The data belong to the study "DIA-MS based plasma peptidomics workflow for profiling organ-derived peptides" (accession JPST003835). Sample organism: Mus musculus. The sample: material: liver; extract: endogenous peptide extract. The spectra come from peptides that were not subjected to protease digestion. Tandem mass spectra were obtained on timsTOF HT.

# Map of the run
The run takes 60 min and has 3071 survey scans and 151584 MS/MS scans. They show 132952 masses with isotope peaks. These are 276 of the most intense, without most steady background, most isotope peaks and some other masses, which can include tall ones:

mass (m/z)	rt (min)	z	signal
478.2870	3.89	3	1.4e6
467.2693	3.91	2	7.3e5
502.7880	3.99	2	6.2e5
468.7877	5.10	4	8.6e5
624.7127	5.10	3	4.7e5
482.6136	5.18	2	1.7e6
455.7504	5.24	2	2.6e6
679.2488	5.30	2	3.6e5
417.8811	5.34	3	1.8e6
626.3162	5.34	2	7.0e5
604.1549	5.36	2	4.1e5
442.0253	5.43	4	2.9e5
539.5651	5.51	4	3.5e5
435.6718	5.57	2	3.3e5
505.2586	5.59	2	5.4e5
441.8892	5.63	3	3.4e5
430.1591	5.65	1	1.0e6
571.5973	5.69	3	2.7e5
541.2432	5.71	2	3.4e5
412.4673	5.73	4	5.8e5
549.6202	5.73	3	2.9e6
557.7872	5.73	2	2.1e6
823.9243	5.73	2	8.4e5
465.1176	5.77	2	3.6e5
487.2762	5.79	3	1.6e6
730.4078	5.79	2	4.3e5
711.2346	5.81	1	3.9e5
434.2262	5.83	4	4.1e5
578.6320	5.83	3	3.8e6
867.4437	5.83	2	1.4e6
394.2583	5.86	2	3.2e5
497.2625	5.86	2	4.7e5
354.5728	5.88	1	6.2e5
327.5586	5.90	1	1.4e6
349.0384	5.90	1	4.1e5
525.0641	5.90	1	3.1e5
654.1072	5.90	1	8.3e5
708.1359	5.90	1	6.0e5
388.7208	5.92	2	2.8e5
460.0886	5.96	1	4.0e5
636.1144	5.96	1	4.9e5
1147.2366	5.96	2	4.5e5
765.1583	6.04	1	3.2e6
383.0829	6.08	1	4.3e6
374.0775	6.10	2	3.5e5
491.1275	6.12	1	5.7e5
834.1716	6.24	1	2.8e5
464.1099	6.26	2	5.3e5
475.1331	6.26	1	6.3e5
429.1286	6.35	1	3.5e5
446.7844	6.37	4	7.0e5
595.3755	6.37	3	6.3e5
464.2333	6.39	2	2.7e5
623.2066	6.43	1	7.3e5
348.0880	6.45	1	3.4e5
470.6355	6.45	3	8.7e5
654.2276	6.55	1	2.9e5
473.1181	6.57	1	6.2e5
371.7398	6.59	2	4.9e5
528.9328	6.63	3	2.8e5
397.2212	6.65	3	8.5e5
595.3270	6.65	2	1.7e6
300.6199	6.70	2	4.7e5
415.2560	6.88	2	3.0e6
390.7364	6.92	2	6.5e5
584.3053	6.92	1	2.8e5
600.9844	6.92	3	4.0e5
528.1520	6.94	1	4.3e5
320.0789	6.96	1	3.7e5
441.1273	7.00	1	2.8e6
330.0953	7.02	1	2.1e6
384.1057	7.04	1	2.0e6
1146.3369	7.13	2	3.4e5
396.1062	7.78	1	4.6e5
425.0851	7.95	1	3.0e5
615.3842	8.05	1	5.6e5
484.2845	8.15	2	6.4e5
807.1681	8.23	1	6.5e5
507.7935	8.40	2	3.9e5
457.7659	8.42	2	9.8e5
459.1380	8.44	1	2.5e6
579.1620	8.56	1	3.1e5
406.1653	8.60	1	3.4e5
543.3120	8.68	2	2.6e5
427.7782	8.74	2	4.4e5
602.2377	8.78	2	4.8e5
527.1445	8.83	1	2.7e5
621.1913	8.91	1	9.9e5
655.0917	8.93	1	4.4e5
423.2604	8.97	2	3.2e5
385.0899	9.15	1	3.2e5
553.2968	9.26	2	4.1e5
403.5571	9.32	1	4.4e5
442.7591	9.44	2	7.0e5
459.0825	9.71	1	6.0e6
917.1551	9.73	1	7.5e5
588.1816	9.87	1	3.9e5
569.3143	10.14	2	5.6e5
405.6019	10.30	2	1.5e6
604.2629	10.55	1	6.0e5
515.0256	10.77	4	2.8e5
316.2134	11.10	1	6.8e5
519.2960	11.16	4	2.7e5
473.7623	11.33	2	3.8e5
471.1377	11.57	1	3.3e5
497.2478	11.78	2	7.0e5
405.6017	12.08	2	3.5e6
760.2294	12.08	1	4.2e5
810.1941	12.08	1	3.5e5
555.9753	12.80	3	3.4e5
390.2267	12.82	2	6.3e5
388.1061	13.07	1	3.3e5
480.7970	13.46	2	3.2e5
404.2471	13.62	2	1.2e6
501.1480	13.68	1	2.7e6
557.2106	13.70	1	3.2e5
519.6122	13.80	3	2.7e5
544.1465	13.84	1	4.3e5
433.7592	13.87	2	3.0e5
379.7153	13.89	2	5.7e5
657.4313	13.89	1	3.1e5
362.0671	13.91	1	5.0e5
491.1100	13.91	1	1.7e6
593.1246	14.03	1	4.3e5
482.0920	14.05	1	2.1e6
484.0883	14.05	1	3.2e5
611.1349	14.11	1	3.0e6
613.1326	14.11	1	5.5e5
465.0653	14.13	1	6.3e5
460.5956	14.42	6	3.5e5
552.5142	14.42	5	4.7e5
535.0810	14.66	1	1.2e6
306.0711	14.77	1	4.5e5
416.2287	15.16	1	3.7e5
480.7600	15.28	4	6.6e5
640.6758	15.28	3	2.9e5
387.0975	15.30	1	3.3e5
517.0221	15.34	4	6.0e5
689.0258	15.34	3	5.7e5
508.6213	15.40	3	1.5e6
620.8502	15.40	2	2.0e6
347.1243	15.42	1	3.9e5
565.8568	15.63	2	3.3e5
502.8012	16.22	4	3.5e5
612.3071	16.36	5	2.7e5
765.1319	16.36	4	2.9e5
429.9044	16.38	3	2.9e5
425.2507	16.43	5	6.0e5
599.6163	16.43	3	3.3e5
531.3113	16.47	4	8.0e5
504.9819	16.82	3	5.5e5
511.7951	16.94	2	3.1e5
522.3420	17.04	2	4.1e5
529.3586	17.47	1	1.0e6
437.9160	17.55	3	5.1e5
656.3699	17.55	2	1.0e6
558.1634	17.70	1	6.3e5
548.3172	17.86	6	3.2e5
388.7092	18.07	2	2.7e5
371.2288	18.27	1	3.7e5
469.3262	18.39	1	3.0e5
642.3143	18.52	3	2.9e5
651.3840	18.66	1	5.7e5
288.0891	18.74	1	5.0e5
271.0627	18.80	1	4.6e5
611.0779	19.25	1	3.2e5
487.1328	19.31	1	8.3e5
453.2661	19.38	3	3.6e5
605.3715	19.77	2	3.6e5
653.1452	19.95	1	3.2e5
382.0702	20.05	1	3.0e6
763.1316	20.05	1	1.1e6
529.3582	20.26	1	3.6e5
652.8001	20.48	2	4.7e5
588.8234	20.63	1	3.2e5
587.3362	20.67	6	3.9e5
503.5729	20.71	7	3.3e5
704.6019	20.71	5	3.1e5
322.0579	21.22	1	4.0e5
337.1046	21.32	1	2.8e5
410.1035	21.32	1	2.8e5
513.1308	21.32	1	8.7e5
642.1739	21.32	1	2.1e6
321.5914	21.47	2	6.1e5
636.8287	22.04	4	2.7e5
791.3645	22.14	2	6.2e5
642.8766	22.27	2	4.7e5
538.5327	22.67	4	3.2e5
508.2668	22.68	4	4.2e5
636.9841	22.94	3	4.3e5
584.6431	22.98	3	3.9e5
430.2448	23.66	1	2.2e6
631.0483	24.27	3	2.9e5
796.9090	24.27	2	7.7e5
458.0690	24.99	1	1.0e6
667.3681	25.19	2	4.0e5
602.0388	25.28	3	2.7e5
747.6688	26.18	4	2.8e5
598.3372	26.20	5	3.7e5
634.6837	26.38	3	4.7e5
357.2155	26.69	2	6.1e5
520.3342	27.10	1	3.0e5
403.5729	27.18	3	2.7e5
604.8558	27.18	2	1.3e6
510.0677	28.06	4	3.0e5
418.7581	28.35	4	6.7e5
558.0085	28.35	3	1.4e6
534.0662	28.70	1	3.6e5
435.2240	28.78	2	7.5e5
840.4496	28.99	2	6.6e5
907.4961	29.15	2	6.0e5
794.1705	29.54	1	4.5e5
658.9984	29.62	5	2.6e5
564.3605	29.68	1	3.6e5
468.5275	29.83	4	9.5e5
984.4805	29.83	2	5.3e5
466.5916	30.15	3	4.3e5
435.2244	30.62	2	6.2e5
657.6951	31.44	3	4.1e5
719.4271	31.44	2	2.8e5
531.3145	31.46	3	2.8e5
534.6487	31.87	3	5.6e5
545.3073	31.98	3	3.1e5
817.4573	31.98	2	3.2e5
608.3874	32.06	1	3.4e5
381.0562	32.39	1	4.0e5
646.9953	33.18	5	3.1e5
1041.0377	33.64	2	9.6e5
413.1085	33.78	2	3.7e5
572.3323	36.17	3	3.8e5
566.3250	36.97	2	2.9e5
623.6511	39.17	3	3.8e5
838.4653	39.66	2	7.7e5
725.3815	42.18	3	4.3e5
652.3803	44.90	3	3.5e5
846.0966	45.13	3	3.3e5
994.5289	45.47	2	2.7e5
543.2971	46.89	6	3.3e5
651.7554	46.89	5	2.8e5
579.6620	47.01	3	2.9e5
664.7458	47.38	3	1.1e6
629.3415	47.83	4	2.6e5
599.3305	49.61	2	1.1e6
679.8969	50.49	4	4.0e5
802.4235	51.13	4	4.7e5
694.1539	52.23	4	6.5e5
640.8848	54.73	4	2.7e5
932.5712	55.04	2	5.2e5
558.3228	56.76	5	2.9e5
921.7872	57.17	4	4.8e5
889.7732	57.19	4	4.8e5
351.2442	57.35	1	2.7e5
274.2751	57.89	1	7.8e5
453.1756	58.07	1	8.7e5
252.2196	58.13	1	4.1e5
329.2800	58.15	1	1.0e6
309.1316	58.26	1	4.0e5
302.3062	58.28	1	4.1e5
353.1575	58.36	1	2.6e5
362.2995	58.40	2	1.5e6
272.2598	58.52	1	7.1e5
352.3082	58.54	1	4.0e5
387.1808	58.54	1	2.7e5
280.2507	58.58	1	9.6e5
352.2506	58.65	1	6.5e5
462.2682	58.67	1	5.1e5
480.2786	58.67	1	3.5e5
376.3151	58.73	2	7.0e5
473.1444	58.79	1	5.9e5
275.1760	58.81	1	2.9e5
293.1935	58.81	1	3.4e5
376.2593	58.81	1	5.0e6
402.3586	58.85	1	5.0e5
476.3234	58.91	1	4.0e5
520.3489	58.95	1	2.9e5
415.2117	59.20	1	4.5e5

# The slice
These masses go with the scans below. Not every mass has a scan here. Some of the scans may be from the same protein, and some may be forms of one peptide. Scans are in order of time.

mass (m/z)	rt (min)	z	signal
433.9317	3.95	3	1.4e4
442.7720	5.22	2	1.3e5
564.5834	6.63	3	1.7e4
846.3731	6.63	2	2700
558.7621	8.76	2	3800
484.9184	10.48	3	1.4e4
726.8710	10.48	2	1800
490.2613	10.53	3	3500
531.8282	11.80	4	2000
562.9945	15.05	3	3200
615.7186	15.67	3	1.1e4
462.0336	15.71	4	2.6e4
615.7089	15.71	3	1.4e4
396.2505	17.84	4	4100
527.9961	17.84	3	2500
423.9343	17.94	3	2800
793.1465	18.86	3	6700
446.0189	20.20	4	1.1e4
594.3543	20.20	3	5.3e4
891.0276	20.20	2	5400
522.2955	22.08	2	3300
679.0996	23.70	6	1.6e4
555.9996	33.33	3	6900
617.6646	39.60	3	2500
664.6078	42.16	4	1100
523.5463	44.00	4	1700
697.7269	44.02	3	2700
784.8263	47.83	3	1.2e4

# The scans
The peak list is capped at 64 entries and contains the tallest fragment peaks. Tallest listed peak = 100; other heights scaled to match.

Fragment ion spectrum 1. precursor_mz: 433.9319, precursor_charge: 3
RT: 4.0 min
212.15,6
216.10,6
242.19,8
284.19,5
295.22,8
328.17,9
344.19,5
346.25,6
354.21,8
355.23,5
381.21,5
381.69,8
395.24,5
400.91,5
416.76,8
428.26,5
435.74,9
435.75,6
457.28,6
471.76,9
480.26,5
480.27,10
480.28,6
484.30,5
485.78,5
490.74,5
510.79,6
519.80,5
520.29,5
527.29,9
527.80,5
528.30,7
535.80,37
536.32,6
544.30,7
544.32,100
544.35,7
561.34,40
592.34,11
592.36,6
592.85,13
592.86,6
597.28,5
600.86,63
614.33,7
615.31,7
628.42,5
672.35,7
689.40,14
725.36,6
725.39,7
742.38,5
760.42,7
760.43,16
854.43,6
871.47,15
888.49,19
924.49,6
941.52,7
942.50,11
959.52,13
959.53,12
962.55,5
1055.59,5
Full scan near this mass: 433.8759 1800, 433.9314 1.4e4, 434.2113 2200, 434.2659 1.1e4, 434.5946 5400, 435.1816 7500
Ranked matches:
1. VLKAQAQSQKAK (0.99)
From: Large ribosomal subunit protein eL34 (Rpl34, Q9D1R9)
Assignments: 346.25 is y3, 561.34 is y5, 689.40 is y6, 760.43 is y7, 888.49 is y8, 959.53 is y9, 480.27 is y9 2+, 544.32 is y10 2+, 600.86 is y11 2+, 400.91 is y11 3+, 457.28 is y4-NH3, 544.30 is y5-NH3, 871.47 is y8-NH3, 435.74 is y8-H2O 2+, 941.52 is y9-H2O, 942.50 is y9-NH3, 535.80 is y10-NH3 2+, 592.34 is y11-NH3 2+, 428.26 is parent-NH3 3+, 216.10 is int(QS), 242.19 is int(LK), 344.19 is int(SQK), 592.85 is y11-NH3 2+ isotope

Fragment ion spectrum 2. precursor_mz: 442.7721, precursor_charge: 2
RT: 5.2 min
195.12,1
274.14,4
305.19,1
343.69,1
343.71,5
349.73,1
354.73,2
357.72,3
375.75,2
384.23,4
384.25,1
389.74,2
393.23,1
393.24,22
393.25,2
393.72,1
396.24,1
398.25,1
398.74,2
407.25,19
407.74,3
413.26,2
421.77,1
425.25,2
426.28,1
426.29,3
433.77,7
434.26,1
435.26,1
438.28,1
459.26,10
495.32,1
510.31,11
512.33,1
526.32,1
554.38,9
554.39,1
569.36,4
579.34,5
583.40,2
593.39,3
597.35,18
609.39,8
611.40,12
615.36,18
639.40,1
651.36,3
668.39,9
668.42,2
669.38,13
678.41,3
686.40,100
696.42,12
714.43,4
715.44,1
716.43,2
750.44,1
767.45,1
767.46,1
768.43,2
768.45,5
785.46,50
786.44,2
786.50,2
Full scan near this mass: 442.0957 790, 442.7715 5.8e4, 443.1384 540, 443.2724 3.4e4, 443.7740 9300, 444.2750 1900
Ranked matches:
1. VVARKGPSA (0.99)
From: Indolethylamine N-methyltransferase (Inmt, P40936)
Assignments: 274.14 is y3, 459.26 is y5, 615.36 is y6, 686.40 is y7, 343.71 is y7 2+, 785.46 is y8, 393.24 is y8 2+, 426.29 is b4, 554.38 is b5, 611.40 is b6, 354.73 is b7 2+, 398.25 is b8 2+, 597.35 is y6-H2O, 668.39 is y7-H2O, 669.38 is y7-NH3, 767.45 is y8-H2O, 768.43 is y8-NH3, 384.23 is y8-H2O 2+, 593.39 is b6-H2O, 389.74 is b8-NH3 2+, 583.40 is a6, 433.77 is parent-H2O 2+, 434.26 is parent-NH3 2+

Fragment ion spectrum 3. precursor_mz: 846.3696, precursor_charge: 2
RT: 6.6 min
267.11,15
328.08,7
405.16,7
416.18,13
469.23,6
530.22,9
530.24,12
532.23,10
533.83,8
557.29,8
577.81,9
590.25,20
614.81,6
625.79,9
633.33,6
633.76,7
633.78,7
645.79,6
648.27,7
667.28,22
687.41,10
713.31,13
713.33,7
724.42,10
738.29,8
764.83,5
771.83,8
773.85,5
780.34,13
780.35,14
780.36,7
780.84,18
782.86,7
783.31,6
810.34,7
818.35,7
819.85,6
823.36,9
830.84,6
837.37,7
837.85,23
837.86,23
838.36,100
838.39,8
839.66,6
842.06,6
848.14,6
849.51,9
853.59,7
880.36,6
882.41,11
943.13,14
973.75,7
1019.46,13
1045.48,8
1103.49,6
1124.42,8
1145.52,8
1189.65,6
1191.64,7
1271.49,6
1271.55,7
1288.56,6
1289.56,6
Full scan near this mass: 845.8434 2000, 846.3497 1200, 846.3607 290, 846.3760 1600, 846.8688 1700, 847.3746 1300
Ranked matches:
1. (ac)-SHHWGYSKHNGPEN (0.99)
From: Carbonic anhydrase 2 (Ca2, P00920)
Assignments: 416.18 is y4, 530.22 is y5, 667.28 is y6, 882.41 is y8, 1045.48 is y9, 1288.56 is y11, 713.31 is y12 2+, 267.11 is b2, 590.25 is b4, 810.34 is b6, 780.34 is b13 2+, 1271.55 is y11-NH3, 771.83 is b13-NH3 2+, 837.37 is parent-H2O 2+, 837.86 is parent-NH3 2+, 780.84 is b13 2+ isotope, 1289.56 is y11 isotope

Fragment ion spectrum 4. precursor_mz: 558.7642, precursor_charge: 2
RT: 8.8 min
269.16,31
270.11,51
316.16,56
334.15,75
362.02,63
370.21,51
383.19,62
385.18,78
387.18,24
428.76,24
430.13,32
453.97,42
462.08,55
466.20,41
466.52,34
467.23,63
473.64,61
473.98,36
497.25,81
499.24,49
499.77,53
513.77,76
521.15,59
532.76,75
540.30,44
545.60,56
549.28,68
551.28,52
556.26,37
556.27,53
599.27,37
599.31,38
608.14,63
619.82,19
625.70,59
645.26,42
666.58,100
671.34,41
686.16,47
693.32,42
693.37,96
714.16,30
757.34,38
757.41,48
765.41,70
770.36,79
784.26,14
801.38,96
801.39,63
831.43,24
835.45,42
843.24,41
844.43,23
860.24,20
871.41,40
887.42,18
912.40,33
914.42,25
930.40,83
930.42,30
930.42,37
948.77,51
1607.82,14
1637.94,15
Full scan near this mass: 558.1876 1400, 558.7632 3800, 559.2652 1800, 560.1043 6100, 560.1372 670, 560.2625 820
Ranked matches:
1. SVESASGETLH (0.90)
From: Alpha-2-HS-glycoprotein (Ahsg, P29699)
Assignments: 269.16 is y2, 370.21 is y3, 499.24 is y4, 556.27 is y5, 801.38 is y8, 930.42 is y9, 316.16 is b3, 912.40 is y9-H2O, 385.18 is b4-H2O

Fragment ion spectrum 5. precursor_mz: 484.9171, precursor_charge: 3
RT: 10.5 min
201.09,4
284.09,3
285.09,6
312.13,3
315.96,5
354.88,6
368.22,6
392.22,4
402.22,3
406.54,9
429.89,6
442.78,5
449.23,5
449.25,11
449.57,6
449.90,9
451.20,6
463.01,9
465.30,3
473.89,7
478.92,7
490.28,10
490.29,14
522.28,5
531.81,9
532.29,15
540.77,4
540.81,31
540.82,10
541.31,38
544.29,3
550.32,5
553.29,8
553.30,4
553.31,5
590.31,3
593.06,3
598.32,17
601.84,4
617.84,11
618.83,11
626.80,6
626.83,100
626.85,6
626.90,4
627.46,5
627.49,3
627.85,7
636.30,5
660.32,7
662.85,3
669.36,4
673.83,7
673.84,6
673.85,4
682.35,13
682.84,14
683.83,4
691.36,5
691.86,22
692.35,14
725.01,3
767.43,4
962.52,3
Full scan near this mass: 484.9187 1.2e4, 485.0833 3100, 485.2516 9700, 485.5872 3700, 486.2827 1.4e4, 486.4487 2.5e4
Ranked matches:
1. AEGDTPVPHARRF (0.99)
From: Nicotinate-nucleotide pyrophosphorylase [carboxylating] (Qprt, Q91X91)
Assignments: 392.22 is y6 2+, 490.29 is y8 2+, 540.81 is y9 2+, 598.32 is y10 2+, 626.83 is y11 2+, 691.36 is y12 2+, 201.09 is b2, 532.29 is y4-NH3, 669.36 is y5-NH3, 531.81 is y9-H2O 2+, 682.35 is y12-H2O 2+, 682.84 is y12-NH3 2+, 478.92 is parent-H2O 3+, 541.31 is y9 2+ isotope

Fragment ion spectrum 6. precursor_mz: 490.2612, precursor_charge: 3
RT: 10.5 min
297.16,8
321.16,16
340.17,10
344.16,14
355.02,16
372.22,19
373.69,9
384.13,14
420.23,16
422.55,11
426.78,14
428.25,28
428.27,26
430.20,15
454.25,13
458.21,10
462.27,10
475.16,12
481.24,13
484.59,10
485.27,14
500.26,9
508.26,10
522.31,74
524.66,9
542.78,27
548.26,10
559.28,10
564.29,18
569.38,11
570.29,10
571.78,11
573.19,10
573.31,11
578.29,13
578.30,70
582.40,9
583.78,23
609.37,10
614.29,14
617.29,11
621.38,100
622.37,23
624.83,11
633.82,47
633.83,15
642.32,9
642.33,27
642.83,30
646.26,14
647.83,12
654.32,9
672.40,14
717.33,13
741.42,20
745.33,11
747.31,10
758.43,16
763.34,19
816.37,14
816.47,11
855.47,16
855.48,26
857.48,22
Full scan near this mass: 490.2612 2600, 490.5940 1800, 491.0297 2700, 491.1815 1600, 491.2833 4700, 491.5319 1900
Ranked matches:
1. GKQADNPHVALYR (0.99)
From: Hypoxia up-regulated protein 1 (Hyou1, Q9JKR6)
Assignments: 522.31 is y4, 621.38 is y5, 758.43 is y6, 855.48 is y7, 428.25 is y7 2+, 485.27 is y8 2+, 542.78 is y9 2+, 578.30 is y10 2+, 642.33 is y11 2+, 614.29 is b6, 647.83 is b12 2+, 321.16 is y2-NH3, 633.82 is y11-NH3 2+, 297.16 is b3-NH3, 484.59 is parent-NH3 3+

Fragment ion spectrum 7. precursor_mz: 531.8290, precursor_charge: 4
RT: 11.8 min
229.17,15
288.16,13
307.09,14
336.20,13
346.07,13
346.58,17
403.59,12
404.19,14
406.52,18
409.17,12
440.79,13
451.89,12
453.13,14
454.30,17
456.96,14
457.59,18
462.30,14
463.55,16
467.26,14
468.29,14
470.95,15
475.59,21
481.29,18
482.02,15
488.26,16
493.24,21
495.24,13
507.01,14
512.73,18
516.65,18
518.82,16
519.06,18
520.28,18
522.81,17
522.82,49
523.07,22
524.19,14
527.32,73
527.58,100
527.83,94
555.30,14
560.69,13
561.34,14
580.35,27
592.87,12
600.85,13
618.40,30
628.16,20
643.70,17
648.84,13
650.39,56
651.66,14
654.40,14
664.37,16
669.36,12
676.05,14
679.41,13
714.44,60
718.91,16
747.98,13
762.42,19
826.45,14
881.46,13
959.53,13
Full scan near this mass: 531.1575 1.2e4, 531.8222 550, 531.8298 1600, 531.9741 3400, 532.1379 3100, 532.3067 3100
Against scan 1, this peptide measures about 824.51 Da heavier. The peaks in common include scan 1's y5, y9 and y11 2+.
Ranked matches:
1. EQKIVVKVLKAQAQSQKAK (0.90)
From: Large ribosomal subunit protein eL34 (Rpl34, Q9D1R9)
Assignments: 561.34 is y5, 959.53 is y9, 600.85 is y11 2+, 650.39 is y12 2+, 714.44 is y13 2+, 580.35 is b5-H2O, 679.41 is b6-H2O, 527.32 is parent-H2O 4+, 527.58 is parent-NH3 4+, 527.83 is parent-NH3 4+ isotope

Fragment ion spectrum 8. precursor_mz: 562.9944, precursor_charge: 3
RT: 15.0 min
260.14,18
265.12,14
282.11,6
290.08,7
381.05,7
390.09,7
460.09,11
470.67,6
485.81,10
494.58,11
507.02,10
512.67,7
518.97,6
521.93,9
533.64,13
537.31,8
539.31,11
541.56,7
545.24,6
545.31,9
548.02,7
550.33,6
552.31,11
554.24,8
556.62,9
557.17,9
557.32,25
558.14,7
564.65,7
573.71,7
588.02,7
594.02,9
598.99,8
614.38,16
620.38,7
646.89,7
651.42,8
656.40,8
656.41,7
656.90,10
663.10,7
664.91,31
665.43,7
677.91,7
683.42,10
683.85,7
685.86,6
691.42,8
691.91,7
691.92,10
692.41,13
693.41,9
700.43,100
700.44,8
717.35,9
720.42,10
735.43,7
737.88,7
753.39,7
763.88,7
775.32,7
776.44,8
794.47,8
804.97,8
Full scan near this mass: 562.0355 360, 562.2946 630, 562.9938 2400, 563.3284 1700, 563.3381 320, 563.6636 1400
Ranked matches:
1. TWATKELRKLKNQA (0.90)
From: Importin subunit beta-1 (Kpnb1, P70168)
Assignments: 485.81 is y8 2+, 550.33 is y9 2+, 614.38 is y10 2+, 664.91 is y11 2+, 700.43 is y12 2+, 717.35 is b6, 735.43 is b12 2+, 656.40 is y11-NH3 2+, 691.42 is y12-H2O 2+, 691.91 is y12-NH3 2+, 260.14 is a2, 557.32 is parent-NH3 3+, 656.90 is y11-NH3 2+ isotope, 691.92 is y12-H2O 2+ isotope

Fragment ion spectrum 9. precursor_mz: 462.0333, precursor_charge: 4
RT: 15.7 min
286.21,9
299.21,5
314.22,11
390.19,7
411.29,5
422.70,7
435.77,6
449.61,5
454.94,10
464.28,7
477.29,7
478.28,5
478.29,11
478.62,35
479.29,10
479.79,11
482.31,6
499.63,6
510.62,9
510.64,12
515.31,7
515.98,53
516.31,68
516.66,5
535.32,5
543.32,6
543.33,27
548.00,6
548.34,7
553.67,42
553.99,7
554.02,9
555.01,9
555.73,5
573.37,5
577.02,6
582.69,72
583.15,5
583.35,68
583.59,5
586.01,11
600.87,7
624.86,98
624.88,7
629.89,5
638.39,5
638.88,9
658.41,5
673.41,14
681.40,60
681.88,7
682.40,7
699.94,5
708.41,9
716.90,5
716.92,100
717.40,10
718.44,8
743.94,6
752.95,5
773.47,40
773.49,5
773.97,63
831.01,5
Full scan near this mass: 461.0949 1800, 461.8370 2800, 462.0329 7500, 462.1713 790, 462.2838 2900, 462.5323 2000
Ranked matches:
1. VSLLALYKGKKERPRS (0.99)
From: Small ribosomal subunit protein uS12 (Rps23, P62267)
Assignments: 515.31 is y4, 479.29 is y8 2+, 543.33 is y9 2+, 624.86 is y10 2+, 681.40 is y11 2+, 716.92 is y12 2+, 478.28 is y12 3+, 773.47 is y13 2+, 515.98 is y13 3+, 553.67 is y14 3+, 582.69 is y15 3+, 708.41 is y12-NH3 2+, 435.77 is b8-H2O 2+, 464.28 is b9-H2O 2+, 314.22 is int(KGK), 479.79 is y8 2+ isotope, 516.31 is y13 3+ isotope, 773.97 is y13 2+ isotope

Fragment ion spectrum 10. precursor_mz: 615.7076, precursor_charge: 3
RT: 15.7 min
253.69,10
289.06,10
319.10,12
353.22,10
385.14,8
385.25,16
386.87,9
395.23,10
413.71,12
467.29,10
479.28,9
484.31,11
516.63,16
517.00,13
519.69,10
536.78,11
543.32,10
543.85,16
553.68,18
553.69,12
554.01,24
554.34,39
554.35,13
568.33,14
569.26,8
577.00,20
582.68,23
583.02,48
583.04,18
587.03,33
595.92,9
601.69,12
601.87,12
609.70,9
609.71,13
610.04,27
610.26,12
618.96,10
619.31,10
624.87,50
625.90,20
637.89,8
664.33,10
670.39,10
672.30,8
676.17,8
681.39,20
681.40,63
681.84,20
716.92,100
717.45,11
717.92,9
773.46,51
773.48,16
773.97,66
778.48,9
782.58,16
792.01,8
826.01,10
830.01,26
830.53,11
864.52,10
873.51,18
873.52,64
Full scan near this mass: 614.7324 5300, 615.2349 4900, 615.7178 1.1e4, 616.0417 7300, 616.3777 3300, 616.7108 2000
Same neutral mass as scan 9, at another charge and at about the same time. Recurring here: that scan's y8 2+, y9 2+, y10 2+, y11 2+, y12 2+, y13 2+, y14 3+ and y15 3+.
Ranked matches:
1. VSLLALYKGKKERPRS (0.99)
From: Small ribosomal subunit protein uS12 (Rps23, P62267)
Assignments: 479.28 is y8 2+, 543.32 is y9 2+, 624.87 is y10 2+, 681.40 is y11 2+, 716.92 is y12 2+, 773.46 is y13 2+, 830.01 is y14 2+, 553.68 is y14 3+, 873.52 is y15 2+, 582.68 is y15 3+, 484.31 is b5, 864.52 is y15-H2O 2+, 609.71 is parent-H2O 3+, 610.04 is parent-NH3 3+, 385.25 is int(SLLA), 554.01 is y14 3+ isotope, 554.34 is y14 3+ 2nd isotope, 583.02 is y15 3+ isotope

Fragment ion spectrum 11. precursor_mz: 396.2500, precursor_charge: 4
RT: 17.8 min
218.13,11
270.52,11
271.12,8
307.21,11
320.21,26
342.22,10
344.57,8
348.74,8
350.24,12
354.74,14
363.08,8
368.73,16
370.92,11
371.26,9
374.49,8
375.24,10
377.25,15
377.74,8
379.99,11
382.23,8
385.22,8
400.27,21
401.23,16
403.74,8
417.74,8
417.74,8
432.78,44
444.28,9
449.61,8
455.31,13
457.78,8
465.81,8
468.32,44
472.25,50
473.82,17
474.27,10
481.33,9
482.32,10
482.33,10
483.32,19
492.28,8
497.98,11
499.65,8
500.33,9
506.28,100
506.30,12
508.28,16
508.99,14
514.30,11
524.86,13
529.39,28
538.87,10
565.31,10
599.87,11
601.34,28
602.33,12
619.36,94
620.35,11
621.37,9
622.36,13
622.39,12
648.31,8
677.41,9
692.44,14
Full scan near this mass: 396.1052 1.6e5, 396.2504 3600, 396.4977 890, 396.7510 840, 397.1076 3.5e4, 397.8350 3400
Ranked matches:
1. GVRAVRPKVLMRLS (0.99)
From: Large ribosomal subunit protein eL34 (Rpl34, Q9D1R9)
Assignments: 375.24 is y3, 506.28 is y4, 619.36 is y5, 508.99 is y13 3+, 320.21 is b6 2+, 368.73 is b7 2+, 432.78 is b8 2+, 482.32 is b9 2+, 602.33 is y5-NH3, 401.23 is int(LMR), 481.33 is int(VRPK), 483.32 is int(RAVR)

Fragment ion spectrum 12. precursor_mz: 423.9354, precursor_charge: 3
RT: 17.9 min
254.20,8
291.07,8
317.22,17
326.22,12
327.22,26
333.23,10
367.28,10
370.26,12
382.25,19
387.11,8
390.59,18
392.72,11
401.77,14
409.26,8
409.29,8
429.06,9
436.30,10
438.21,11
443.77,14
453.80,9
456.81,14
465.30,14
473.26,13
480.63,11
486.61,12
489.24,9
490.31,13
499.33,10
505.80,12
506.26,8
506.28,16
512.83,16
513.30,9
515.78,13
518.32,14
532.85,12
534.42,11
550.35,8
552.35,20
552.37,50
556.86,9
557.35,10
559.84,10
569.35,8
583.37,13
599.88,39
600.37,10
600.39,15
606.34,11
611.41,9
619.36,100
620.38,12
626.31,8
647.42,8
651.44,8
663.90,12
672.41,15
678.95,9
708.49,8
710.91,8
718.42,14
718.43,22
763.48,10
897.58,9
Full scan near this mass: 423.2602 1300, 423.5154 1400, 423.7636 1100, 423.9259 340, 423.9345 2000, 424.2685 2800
Relative to scan 11, the neutral mass is about 312.19 Da lighter. Recurring here: that scan's y4 and y5. Shifted by that mass, divided by the ion's charge: that scan's b9 2+ to 326.22 (b6 2+ here).
Ranked matches:
1. AVRPKVLMRLS (0.99)
From: Large ribosomal subunit protein eL34 (Rpl34, Q9D1R9)
Assignments: 506.28 is y4, 619.36 is y5, 718.43 is y6, 550.35 is y9 2+, 599.88 is y10 2+, 327.22 is b3, 552.37 is b5, 651.44 is b6, 326.22 is b6 2+, 489.24 is y4-NH3, 317.22 is b6-H2O 2+, 569.35 is int(PKVLM)

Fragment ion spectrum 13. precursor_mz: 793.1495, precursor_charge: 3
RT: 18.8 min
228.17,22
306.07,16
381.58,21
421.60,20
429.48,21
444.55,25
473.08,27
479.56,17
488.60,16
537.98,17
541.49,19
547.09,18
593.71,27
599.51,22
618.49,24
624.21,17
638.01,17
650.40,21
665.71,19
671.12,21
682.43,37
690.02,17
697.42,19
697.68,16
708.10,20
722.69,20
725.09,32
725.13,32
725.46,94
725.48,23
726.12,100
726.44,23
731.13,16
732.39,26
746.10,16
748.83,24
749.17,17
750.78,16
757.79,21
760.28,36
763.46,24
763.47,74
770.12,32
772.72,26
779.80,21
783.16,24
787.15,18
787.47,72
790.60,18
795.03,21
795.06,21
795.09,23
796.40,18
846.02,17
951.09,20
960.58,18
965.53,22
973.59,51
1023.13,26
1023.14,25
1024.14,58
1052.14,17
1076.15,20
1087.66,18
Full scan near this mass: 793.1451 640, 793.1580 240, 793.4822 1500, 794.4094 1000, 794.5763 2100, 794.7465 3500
Ranked matches:
1. KVGYKLHGRTLRPALVGVVKDA (0.60)
From: GrpE protein homolog 1, mitochondrial (Grpel1, Q99LP6), if the peptide is right
Assignments: 228.17 is b2, 846.02 is b15 2+, 973.59 is b18 2+, 1023.13 is b19 2+, 787.15 is parent-H2O 3+, 787.47 is parent-NH3 3+

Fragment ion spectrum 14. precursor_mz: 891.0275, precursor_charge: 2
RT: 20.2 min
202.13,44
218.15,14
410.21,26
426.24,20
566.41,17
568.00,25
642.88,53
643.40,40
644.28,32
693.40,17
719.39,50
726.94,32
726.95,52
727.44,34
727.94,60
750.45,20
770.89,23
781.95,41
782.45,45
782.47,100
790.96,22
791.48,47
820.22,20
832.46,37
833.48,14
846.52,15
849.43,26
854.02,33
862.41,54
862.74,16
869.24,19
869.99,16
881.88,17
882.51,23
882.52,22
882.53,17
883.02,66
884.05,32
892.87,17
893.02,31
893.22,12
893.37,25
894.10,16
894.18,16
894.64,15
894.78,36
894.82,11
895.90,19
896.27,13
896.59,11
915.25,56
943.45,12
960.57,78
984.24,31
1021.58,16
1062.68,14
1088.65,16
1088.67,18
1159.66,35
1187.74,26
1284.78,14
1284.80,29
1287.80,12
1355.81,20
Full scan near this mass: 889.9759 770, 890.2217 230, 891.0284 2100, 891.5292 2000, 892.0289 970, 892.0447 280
Ranked matches:
1. SLQPAPVKKIPNRYLG (0.99)
From: Xaa-Pro aminopeptidase 3 (Xpnpep3, B7ZMP1)
Assignments: 719.39 is y6, 832.46 is y7, 960.57 is y8, 1088.67 is y9, 1187.74 is y10, 1284.78 is y11, 642.88 is y11 2+, 1355.81 is y12, 726.94 is y13 2+, 790.96 is y14 2+, 426.24 is b4, 693.40 is b7, 1062.68 is b10, 782.45 is y14-NH3 2+, 882.52 is parent-NH3 2+, 566.41 is int(PVKKI), 727.44 is y13 2+ isotope

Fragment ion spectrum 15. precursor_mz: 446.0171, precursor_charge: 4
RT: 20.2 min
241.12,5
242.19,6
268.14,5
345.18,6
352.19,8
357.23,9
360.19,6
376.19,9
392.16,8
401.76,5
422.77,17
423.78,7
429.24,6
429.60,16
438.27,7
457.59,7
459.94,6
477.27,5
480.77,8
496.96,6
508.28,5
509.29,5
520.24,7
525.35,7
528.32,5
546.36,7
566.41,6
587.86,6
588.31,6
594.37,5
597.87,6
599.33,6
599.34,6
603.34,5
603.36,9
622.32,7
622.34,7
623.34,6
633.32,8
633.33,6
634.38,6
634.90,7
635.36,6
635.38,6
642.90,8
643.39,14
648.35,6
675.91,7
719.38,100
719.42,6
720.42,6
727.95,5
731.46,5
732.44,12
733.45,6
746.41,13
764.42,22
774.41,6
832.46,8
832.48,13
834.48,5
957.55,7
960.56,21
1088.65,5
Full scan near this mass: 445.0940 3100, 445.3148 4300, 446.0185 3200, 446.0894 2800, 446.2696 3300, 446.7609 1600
The same neutral mass as scan 14, in a different charge state and at about the same time. Recurring here: scan 14's y6, y7, y8 and y9.
Ranked matches:
1. SLQPAPVKKIPNRYLG (0.99)
From: Xaa-Pro aminopeptidase 3 (Xpnpep3, B7ZMP1)
Assignments: 352.19 is y3, 508.28 is y4, 622.32 is y5, 719.38 is y6, 360.19 is y6 2+, 832.46 is y7, 960.56 is y8, 1088.65 is y9, 594.37 is y10 2+, 642.90 is y11 2+, 634.38 is y11-NH3 2+

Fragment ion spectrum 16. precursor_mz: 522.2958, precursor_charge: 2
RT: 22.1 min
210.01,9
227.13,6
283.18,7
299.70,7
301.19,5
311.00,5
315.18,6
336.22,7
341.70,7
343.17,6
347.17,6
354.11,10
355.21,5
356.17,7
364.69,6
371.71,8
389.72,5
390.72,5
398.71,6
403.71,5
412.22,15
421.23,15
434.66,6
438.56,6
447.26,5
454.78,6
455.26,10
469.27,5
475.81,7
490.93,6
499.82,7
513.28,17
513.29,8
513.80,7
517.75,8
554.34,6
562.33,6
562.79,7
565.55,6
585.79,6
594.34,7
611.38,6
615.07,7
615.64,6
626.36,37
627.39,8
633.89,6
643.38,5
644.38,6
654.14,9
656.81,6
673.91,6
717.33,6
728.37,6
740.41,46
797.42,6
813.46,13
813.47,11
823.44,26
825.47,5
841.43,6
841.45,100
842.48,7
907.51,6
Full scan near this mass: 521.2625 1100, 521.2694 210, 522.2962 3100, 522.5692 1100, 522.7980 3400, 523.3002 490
Ranked matches:
1. GERVALNTLA (0.99)
From: Nicotinate-nucleotide pyrophosphorylase [carboxylating] (Qprt, Q91X91)
Assignments: 343.17 is b3, 513.28 is b5, 626.36 is b6, 740.41 is b7, 841.45 is b8, 421.23 is b8 2+, 823.44 is b8-H2O, 412.22 is b8-H2O 2+, 315.18 is a3, 813.46 is a8, 513.29 is parent-H2O 2+

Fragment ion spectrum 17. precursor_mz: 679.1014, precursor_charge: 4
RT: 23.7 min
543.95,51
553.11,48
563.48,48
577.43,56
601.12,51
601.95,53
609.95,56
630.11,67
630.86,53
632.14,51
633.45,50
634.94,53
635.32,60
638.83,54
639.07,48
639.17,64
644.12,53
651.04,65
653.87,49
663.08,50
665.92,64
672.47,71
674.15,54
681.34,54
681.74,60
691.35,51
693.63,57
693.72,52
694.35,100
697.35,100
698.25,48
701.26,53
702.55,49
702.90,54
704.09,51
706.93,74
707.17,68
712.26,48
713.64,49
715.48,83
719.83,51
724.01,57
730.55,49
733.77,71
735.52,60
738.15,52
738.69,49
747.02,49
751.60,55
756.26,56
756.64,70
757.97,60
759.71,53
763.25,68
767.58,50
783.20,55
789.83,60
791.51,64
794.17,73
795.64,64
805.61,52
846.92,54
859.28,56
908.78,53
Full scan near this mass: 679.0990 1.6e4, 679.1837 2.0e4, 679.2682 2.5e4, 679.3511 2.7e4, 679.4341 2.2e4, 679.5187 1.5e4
Ranked matches: unknown

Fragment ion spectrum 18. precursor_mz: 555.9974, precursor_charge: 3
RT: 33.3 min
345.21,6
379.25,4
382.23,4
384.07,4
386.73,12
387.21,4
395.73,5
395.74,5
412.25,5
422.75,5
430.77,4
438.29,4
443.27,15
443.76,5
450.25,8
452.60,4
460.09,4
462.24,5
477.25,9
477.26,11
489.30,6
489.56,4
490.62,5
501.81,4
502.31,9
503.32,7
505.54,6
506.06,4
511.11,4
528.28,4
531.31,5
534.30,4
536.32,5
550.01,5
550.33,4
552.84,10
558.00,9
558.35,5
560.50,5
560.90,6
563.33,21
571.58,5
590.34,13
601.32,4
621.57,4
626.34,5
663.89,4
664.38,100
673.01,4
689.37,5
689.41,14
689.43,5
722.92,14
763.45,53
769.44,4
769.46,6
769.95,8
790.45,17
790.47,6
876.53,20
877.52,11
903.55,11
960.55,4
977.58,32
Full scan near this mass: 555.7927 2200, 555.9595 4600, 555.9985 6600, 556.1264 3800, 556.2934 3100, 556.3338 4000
Ranked matches:
1. KPGGHLVTLVTLRFQ (0.99)
From: Indolethylamine N-methyltransferase (Inmt, P40936)
Assignments: 450.25 is y3, 563.33 is y4, 664.38 is y5, 763.45 is y6, 382.23 is y6 2+, 876.53 is y7, 977.58 is y8, 489.30 is y8 2+, 663.89 is y11 2+, 769.44 is y14 2+, 477.26 is b5, 590.34 is b6, 689.41 is b7, 345.21 is b7 2+, 790.45 is b8, 395.74 is b8 2+, 903.55 is b9, 501.81 is b10 2+, 960.55 is y8-NH3, 386.73 is b8-H2O 2+, 387.21 is b8-NH3 2+, 443.27 is b9-H2O 2+, 443.76 is b9-NH3 2+, 550.33 is parent-NH3 3+

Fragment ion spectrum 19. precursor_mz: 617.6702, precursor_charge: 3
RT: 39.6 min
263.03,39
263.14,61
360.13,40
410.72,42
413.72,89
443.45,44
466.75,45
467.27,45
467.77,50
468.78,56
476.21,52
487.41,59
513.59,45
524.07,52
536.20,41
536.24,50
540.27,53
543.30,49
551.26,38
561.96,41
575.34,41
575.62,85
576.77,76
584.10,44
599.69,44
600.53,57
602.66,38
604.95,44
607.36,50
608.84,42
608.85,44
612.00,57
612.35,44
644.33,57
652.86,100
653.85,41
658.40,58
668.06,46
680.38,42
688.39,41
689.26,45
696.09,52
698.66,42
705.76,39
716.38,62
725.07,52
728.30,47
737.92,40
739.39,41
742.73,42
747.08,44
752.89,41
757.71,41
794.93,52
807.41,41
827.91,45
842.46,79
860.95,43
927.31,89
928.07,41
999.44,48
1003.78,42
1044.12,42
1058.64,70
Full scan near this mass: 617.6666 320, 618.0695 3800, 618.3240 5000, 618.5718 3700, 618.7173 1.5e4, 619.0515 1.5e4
Ranked matches:
1. RHQGIDILVSNAAVNPF (0.90)
From: Dehydrogenase/reductase SDR family member 4 (Dhrs4, Q99LB2)
Assignments: 263.14 is y2, 410.72 is b7 2+, 467.27 is b8 2+, 652.86 is b12 2+, 688.39 is b13 2+, 737.92 is b14 2+, 794.93 is b15 2+, 608.84 is b11-NH3 2+, 644.33 is b12-NH3 2+, 612.00 is parent-NH3 3+, 467.77 is b8 2+ isotope

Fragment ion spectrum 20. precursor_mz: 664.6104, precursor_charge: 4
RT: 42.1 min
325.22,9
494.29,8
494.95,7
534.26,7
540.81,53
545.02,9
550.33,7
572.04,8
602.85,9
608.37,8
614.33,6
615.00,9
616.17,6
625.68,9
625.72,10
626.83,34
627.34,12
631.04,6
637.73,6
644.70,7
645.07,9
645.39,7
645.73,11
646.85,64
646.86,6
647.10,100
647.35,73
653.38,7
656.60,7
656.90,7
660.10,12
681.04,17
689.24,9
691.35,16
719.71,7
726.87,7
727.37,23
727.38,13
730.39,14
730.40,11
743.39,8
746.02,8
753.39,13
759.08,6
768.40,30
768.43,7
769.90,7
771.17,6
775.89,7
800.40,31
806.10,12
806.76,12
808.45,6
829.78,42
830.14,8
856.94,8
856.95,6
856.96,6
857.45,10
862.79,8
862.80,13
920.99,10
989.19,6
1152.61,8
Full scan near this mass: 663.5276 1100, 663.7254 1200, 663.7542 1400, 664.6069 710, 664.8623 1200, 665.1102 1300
Compared with scan 5, the neutral mass is about 1202.68 Da heavier. Shared peaks include scan 5's y9 2+, y11 2+ and y12 2+.
Ranked matches:
1. APALDFSLKLFAEGDTPVPHARRF (0.90)
From: Nicotinate-nucleotide pyrophosphorylase [carboxylating] (Qprt, Q91X91)
Assignments: 540.81 is y9 2+, 626.83 is y11 2+, 691.35 is y12 2+, 726.87 is y13 2+, 800.40 is y14 2+, 856.95 is y15 2+, 920.99 is y16 2+, 614.33 is y16 3+, 681.04 is y18 3+, 768.40 is y20 3+, 806.10 is y21 3+, 829.78 is y22 3+, 646.85 is y23 4+, 660.10 is parent-H2O 4+, 647.10 is y23 4+ isotope, 647.35 is y23 4+ 2nd isotope, 857.45 is y15 2+ isotope

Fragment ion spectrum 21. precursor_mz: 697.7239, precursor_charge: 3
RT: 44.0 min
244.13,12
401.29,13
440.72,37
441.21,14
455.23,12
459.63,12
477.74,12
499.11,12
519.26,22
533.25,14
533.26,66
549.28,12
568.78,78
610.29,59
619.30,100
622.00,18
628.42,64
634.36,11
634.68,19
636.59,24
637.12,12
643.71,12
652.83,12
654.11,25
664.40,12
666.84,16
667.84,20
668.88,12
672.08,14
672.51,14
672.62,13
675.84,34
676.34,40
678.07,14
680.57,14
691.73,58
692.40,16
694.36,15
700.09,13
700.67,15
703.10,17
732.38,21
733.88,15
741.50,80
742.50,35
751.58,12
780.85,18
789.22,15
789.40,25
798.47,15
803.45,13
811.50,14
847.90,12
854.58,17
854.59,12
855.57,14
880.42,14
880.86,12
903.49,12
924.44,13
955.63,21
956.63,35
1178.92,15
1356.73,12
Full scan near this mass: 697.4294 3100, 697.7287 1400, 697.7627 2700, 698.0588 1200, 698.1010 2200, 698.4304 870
Ranked matches:
1. ATLRHDADGQATLLNLLLR (0.99)
From: 26S proteasome non-ATPase regulatory subunit 3 (Psmd3, P14685)
Assignments: 401.29 is y3, 628.42 is y5, 741.50 is y6, 854.58 is y7, 955.63 is y8, 903.49 is y16 2+, 694.36 is b6, 880.42 is b8, 440.72 is b8 2+, 533.26 is b10 2+, 568.78 is b11 2+, 619.30 is b12 2+, 675.84 is b13 2+, 732.38 is b14 2+, 789.40 is b15 2+, 676.34 is b6-H2O, 610.29 is b12-H2O 2+, 666.84 is b13-H2O 2+, 691.73 is parent-H2O 3+

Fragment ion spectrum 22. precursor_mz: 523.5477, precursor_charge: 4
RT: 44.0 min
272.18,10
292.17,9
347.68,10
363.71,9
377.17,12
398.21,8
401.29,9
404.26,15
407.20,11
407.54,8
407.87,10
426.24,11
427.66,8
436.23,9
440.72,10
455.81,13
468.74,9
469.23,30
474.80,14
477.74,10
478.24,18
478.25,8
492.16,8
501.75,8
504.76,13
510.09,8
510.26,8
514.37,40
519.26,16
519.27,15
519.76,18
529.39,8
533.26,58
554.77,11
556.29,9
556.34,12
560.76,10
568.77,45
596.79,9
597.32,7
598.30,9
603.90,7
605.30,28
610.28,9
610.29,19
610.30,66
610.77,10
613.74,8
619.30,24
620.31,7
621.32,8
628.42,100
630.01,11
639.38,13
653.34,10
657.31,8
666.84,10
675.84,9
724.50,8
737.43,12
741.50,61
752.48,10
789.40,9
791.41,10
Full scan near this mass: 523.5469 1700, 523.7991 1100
Same neutral mass as scan 21, at another charge and at about the same time. Recurring here: that scan's b10 2+, b11 2+, b12 2+, b13 2+, b15 2+, y3, y5 and y6.
Ranked matches:
1. ATLRHDADGQATLLNLLLR (0.99)
From: 26S proteasome non-ATPase regulatory subunit 3 (Psmd3, P14685)
Assignments: 401.29 is y3, 514.37 is y4, 628.42 is y5, 741.50 is y6, 347.68 is b6 2+, 440.72 is b8 2+, 469.23 is b9 2+, 533.26 is b10 2+, 568.77 is b11 2+, 619.30 is b12 2+, 675.84 is b13 2+, 789.40 is b15 2+, 610.30 is b12-H2O 2+, 666.84 is b13-H2O 2+

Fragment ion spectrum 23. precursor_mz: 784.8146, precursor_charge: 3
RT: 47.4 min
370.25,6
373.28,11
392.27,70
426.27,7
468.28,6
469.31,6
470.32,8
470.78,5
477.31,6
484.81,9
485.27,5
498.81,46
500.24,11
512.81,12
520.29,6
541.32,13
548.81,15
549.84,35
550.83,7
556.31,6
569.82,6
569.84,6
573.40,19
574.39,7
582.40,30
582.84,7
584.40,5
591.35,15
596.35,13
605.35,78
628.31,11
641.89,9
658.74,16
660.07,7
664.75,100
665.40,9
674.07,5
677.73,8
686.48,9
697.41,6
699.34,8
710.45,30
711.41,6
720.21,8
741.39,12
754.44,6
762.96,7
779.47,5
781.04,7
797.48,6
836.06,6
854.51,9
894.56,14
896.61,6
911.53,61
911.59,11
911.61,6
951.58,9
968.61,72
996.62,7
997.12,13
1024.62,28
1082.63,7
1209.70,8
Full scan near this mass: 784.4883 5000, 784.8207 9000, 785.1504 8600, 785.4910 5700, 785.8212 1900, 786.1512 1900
Ranked matches:
1. TGNRLRGLRGGAFVGLVQLRVL (0.60)
From: Leucine-rich repeat-containing protein 24 (Lrrc24, Q8BHA1), if the peptide is right
Assignments: 1024.62 is b9, 512.81 is b9 2+, 541.32 is b10 2+, 569.82 is b11 2+, 1209.70 is b12, 605.35 is b12 2+, 370.25 is y3-NH3, 710.45 is y6-NH3, 596.35 is b12-H2O 2+, 854.51 is b17-NH3 2+, 996.62 is a9

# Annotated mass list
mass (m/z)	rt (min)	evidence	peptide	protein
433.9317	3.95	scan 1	VLKAQAQSQKAK	Rpl34
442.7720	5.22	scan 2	VVARKGPSA	Inmt
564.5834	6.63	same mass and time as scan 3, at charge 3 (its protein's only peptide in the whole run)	(ac)-SHHWGYSKHNGPEN	Ca2 (rests on one peptide)
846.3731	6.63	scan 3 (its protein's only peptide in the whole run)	(ac)-SHHWGYSKHNGPEN	Ca2 (rests on one peptide)
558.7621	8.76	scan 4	SVESASGETLH	Ahsg
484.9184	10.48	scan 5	AEGDTPVPHARRF	Qprt
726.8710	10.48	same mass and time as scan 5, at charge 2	AEGDTPVPHARRF	Qprt
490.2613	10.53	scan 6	GKQADNPHVALYR	Hyou1
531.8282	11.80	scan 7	EQKIVVKVLKAQAQSQKAK	Rpl34
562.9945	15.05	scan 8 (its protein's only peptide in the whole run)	TWATKELRKLKNQA	Kpnb1 (rests on one peptide)
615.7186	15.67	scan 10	VSLLALYKGKKERPRS	Rps23
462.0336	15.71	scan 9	VSLLALYKGKKERPRS	Rps23
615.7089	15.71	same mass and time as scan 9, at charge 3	VSLLALYKGKKERPRS	Rps23
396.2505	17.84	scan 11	GVRAVRPKVLMRLS	Rpl34
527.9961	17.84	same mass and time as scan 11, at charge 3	GVRAVRPKVLMRLS	Rpl34
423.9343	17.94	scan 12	AVRPKVLMRLS	Rpl34
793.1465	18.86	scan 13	KVGYKLHGRTLRPALVGVVKDA (uncertain)	Grpel1, if the peptide is right
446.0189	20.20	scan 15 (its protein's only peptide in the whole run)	SLQPAPVKKIPNRYLG	Xpnpep3 (rests on one peptide)
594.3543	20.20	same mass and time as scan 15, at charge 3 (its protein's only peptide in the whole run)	SLQPAPVKKIPNRYLG	Xpnpep3 (rests on one peptide)
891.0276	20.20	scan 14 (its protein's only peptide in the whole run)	SLQPAPVKKIPNRYLG	Xpnpep3 (rests on one peptide)
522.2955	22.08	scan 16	GERVALNTLA	Qprt
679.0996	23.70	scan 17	no label	-
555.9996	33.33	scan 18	KPGGHLVTLVTLRFQ	Inmt
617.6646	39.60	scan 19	RHQGIDILVSNAAVNPF	Dhrs4
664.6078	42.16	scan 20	APALDFSLKLFAEGDTPVPHARRF	Qprt
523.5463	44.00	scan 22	ATLRHDADGQATLLNLLLR	Psmd3
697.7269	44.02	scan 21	ATLRHDADGQATLLNLLLR	Psmd3
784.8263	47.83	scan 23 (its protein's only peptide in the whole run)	TGNRLRGLRGGAFVGLVQLRVL (uncertain)	Lrrc24, if the peptide is right (rests on one peptide)

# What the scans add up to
- Scans 1, 7, 11 and 12: 4 peptides of Large ribosomal subunit protein eL34 (Rpl34, Q9D1R9). These scans cover residues 55-68 and 99-117 of its 117 residues.
- Scans 2 and 18: 2 peptides of Indolethylamine N-methyltransferase (Inmt, P40936). These scans cover residues 189-203 and 256-264 of its 264 residues.
- Scans 5, 16 and 20: 3 peptides of Nicotinate-nucleotide pyrophosphorylase [carboxylating] (Qprt, Q91X91). These scans cover residues 100-109 and 276-299 of its 299 residues.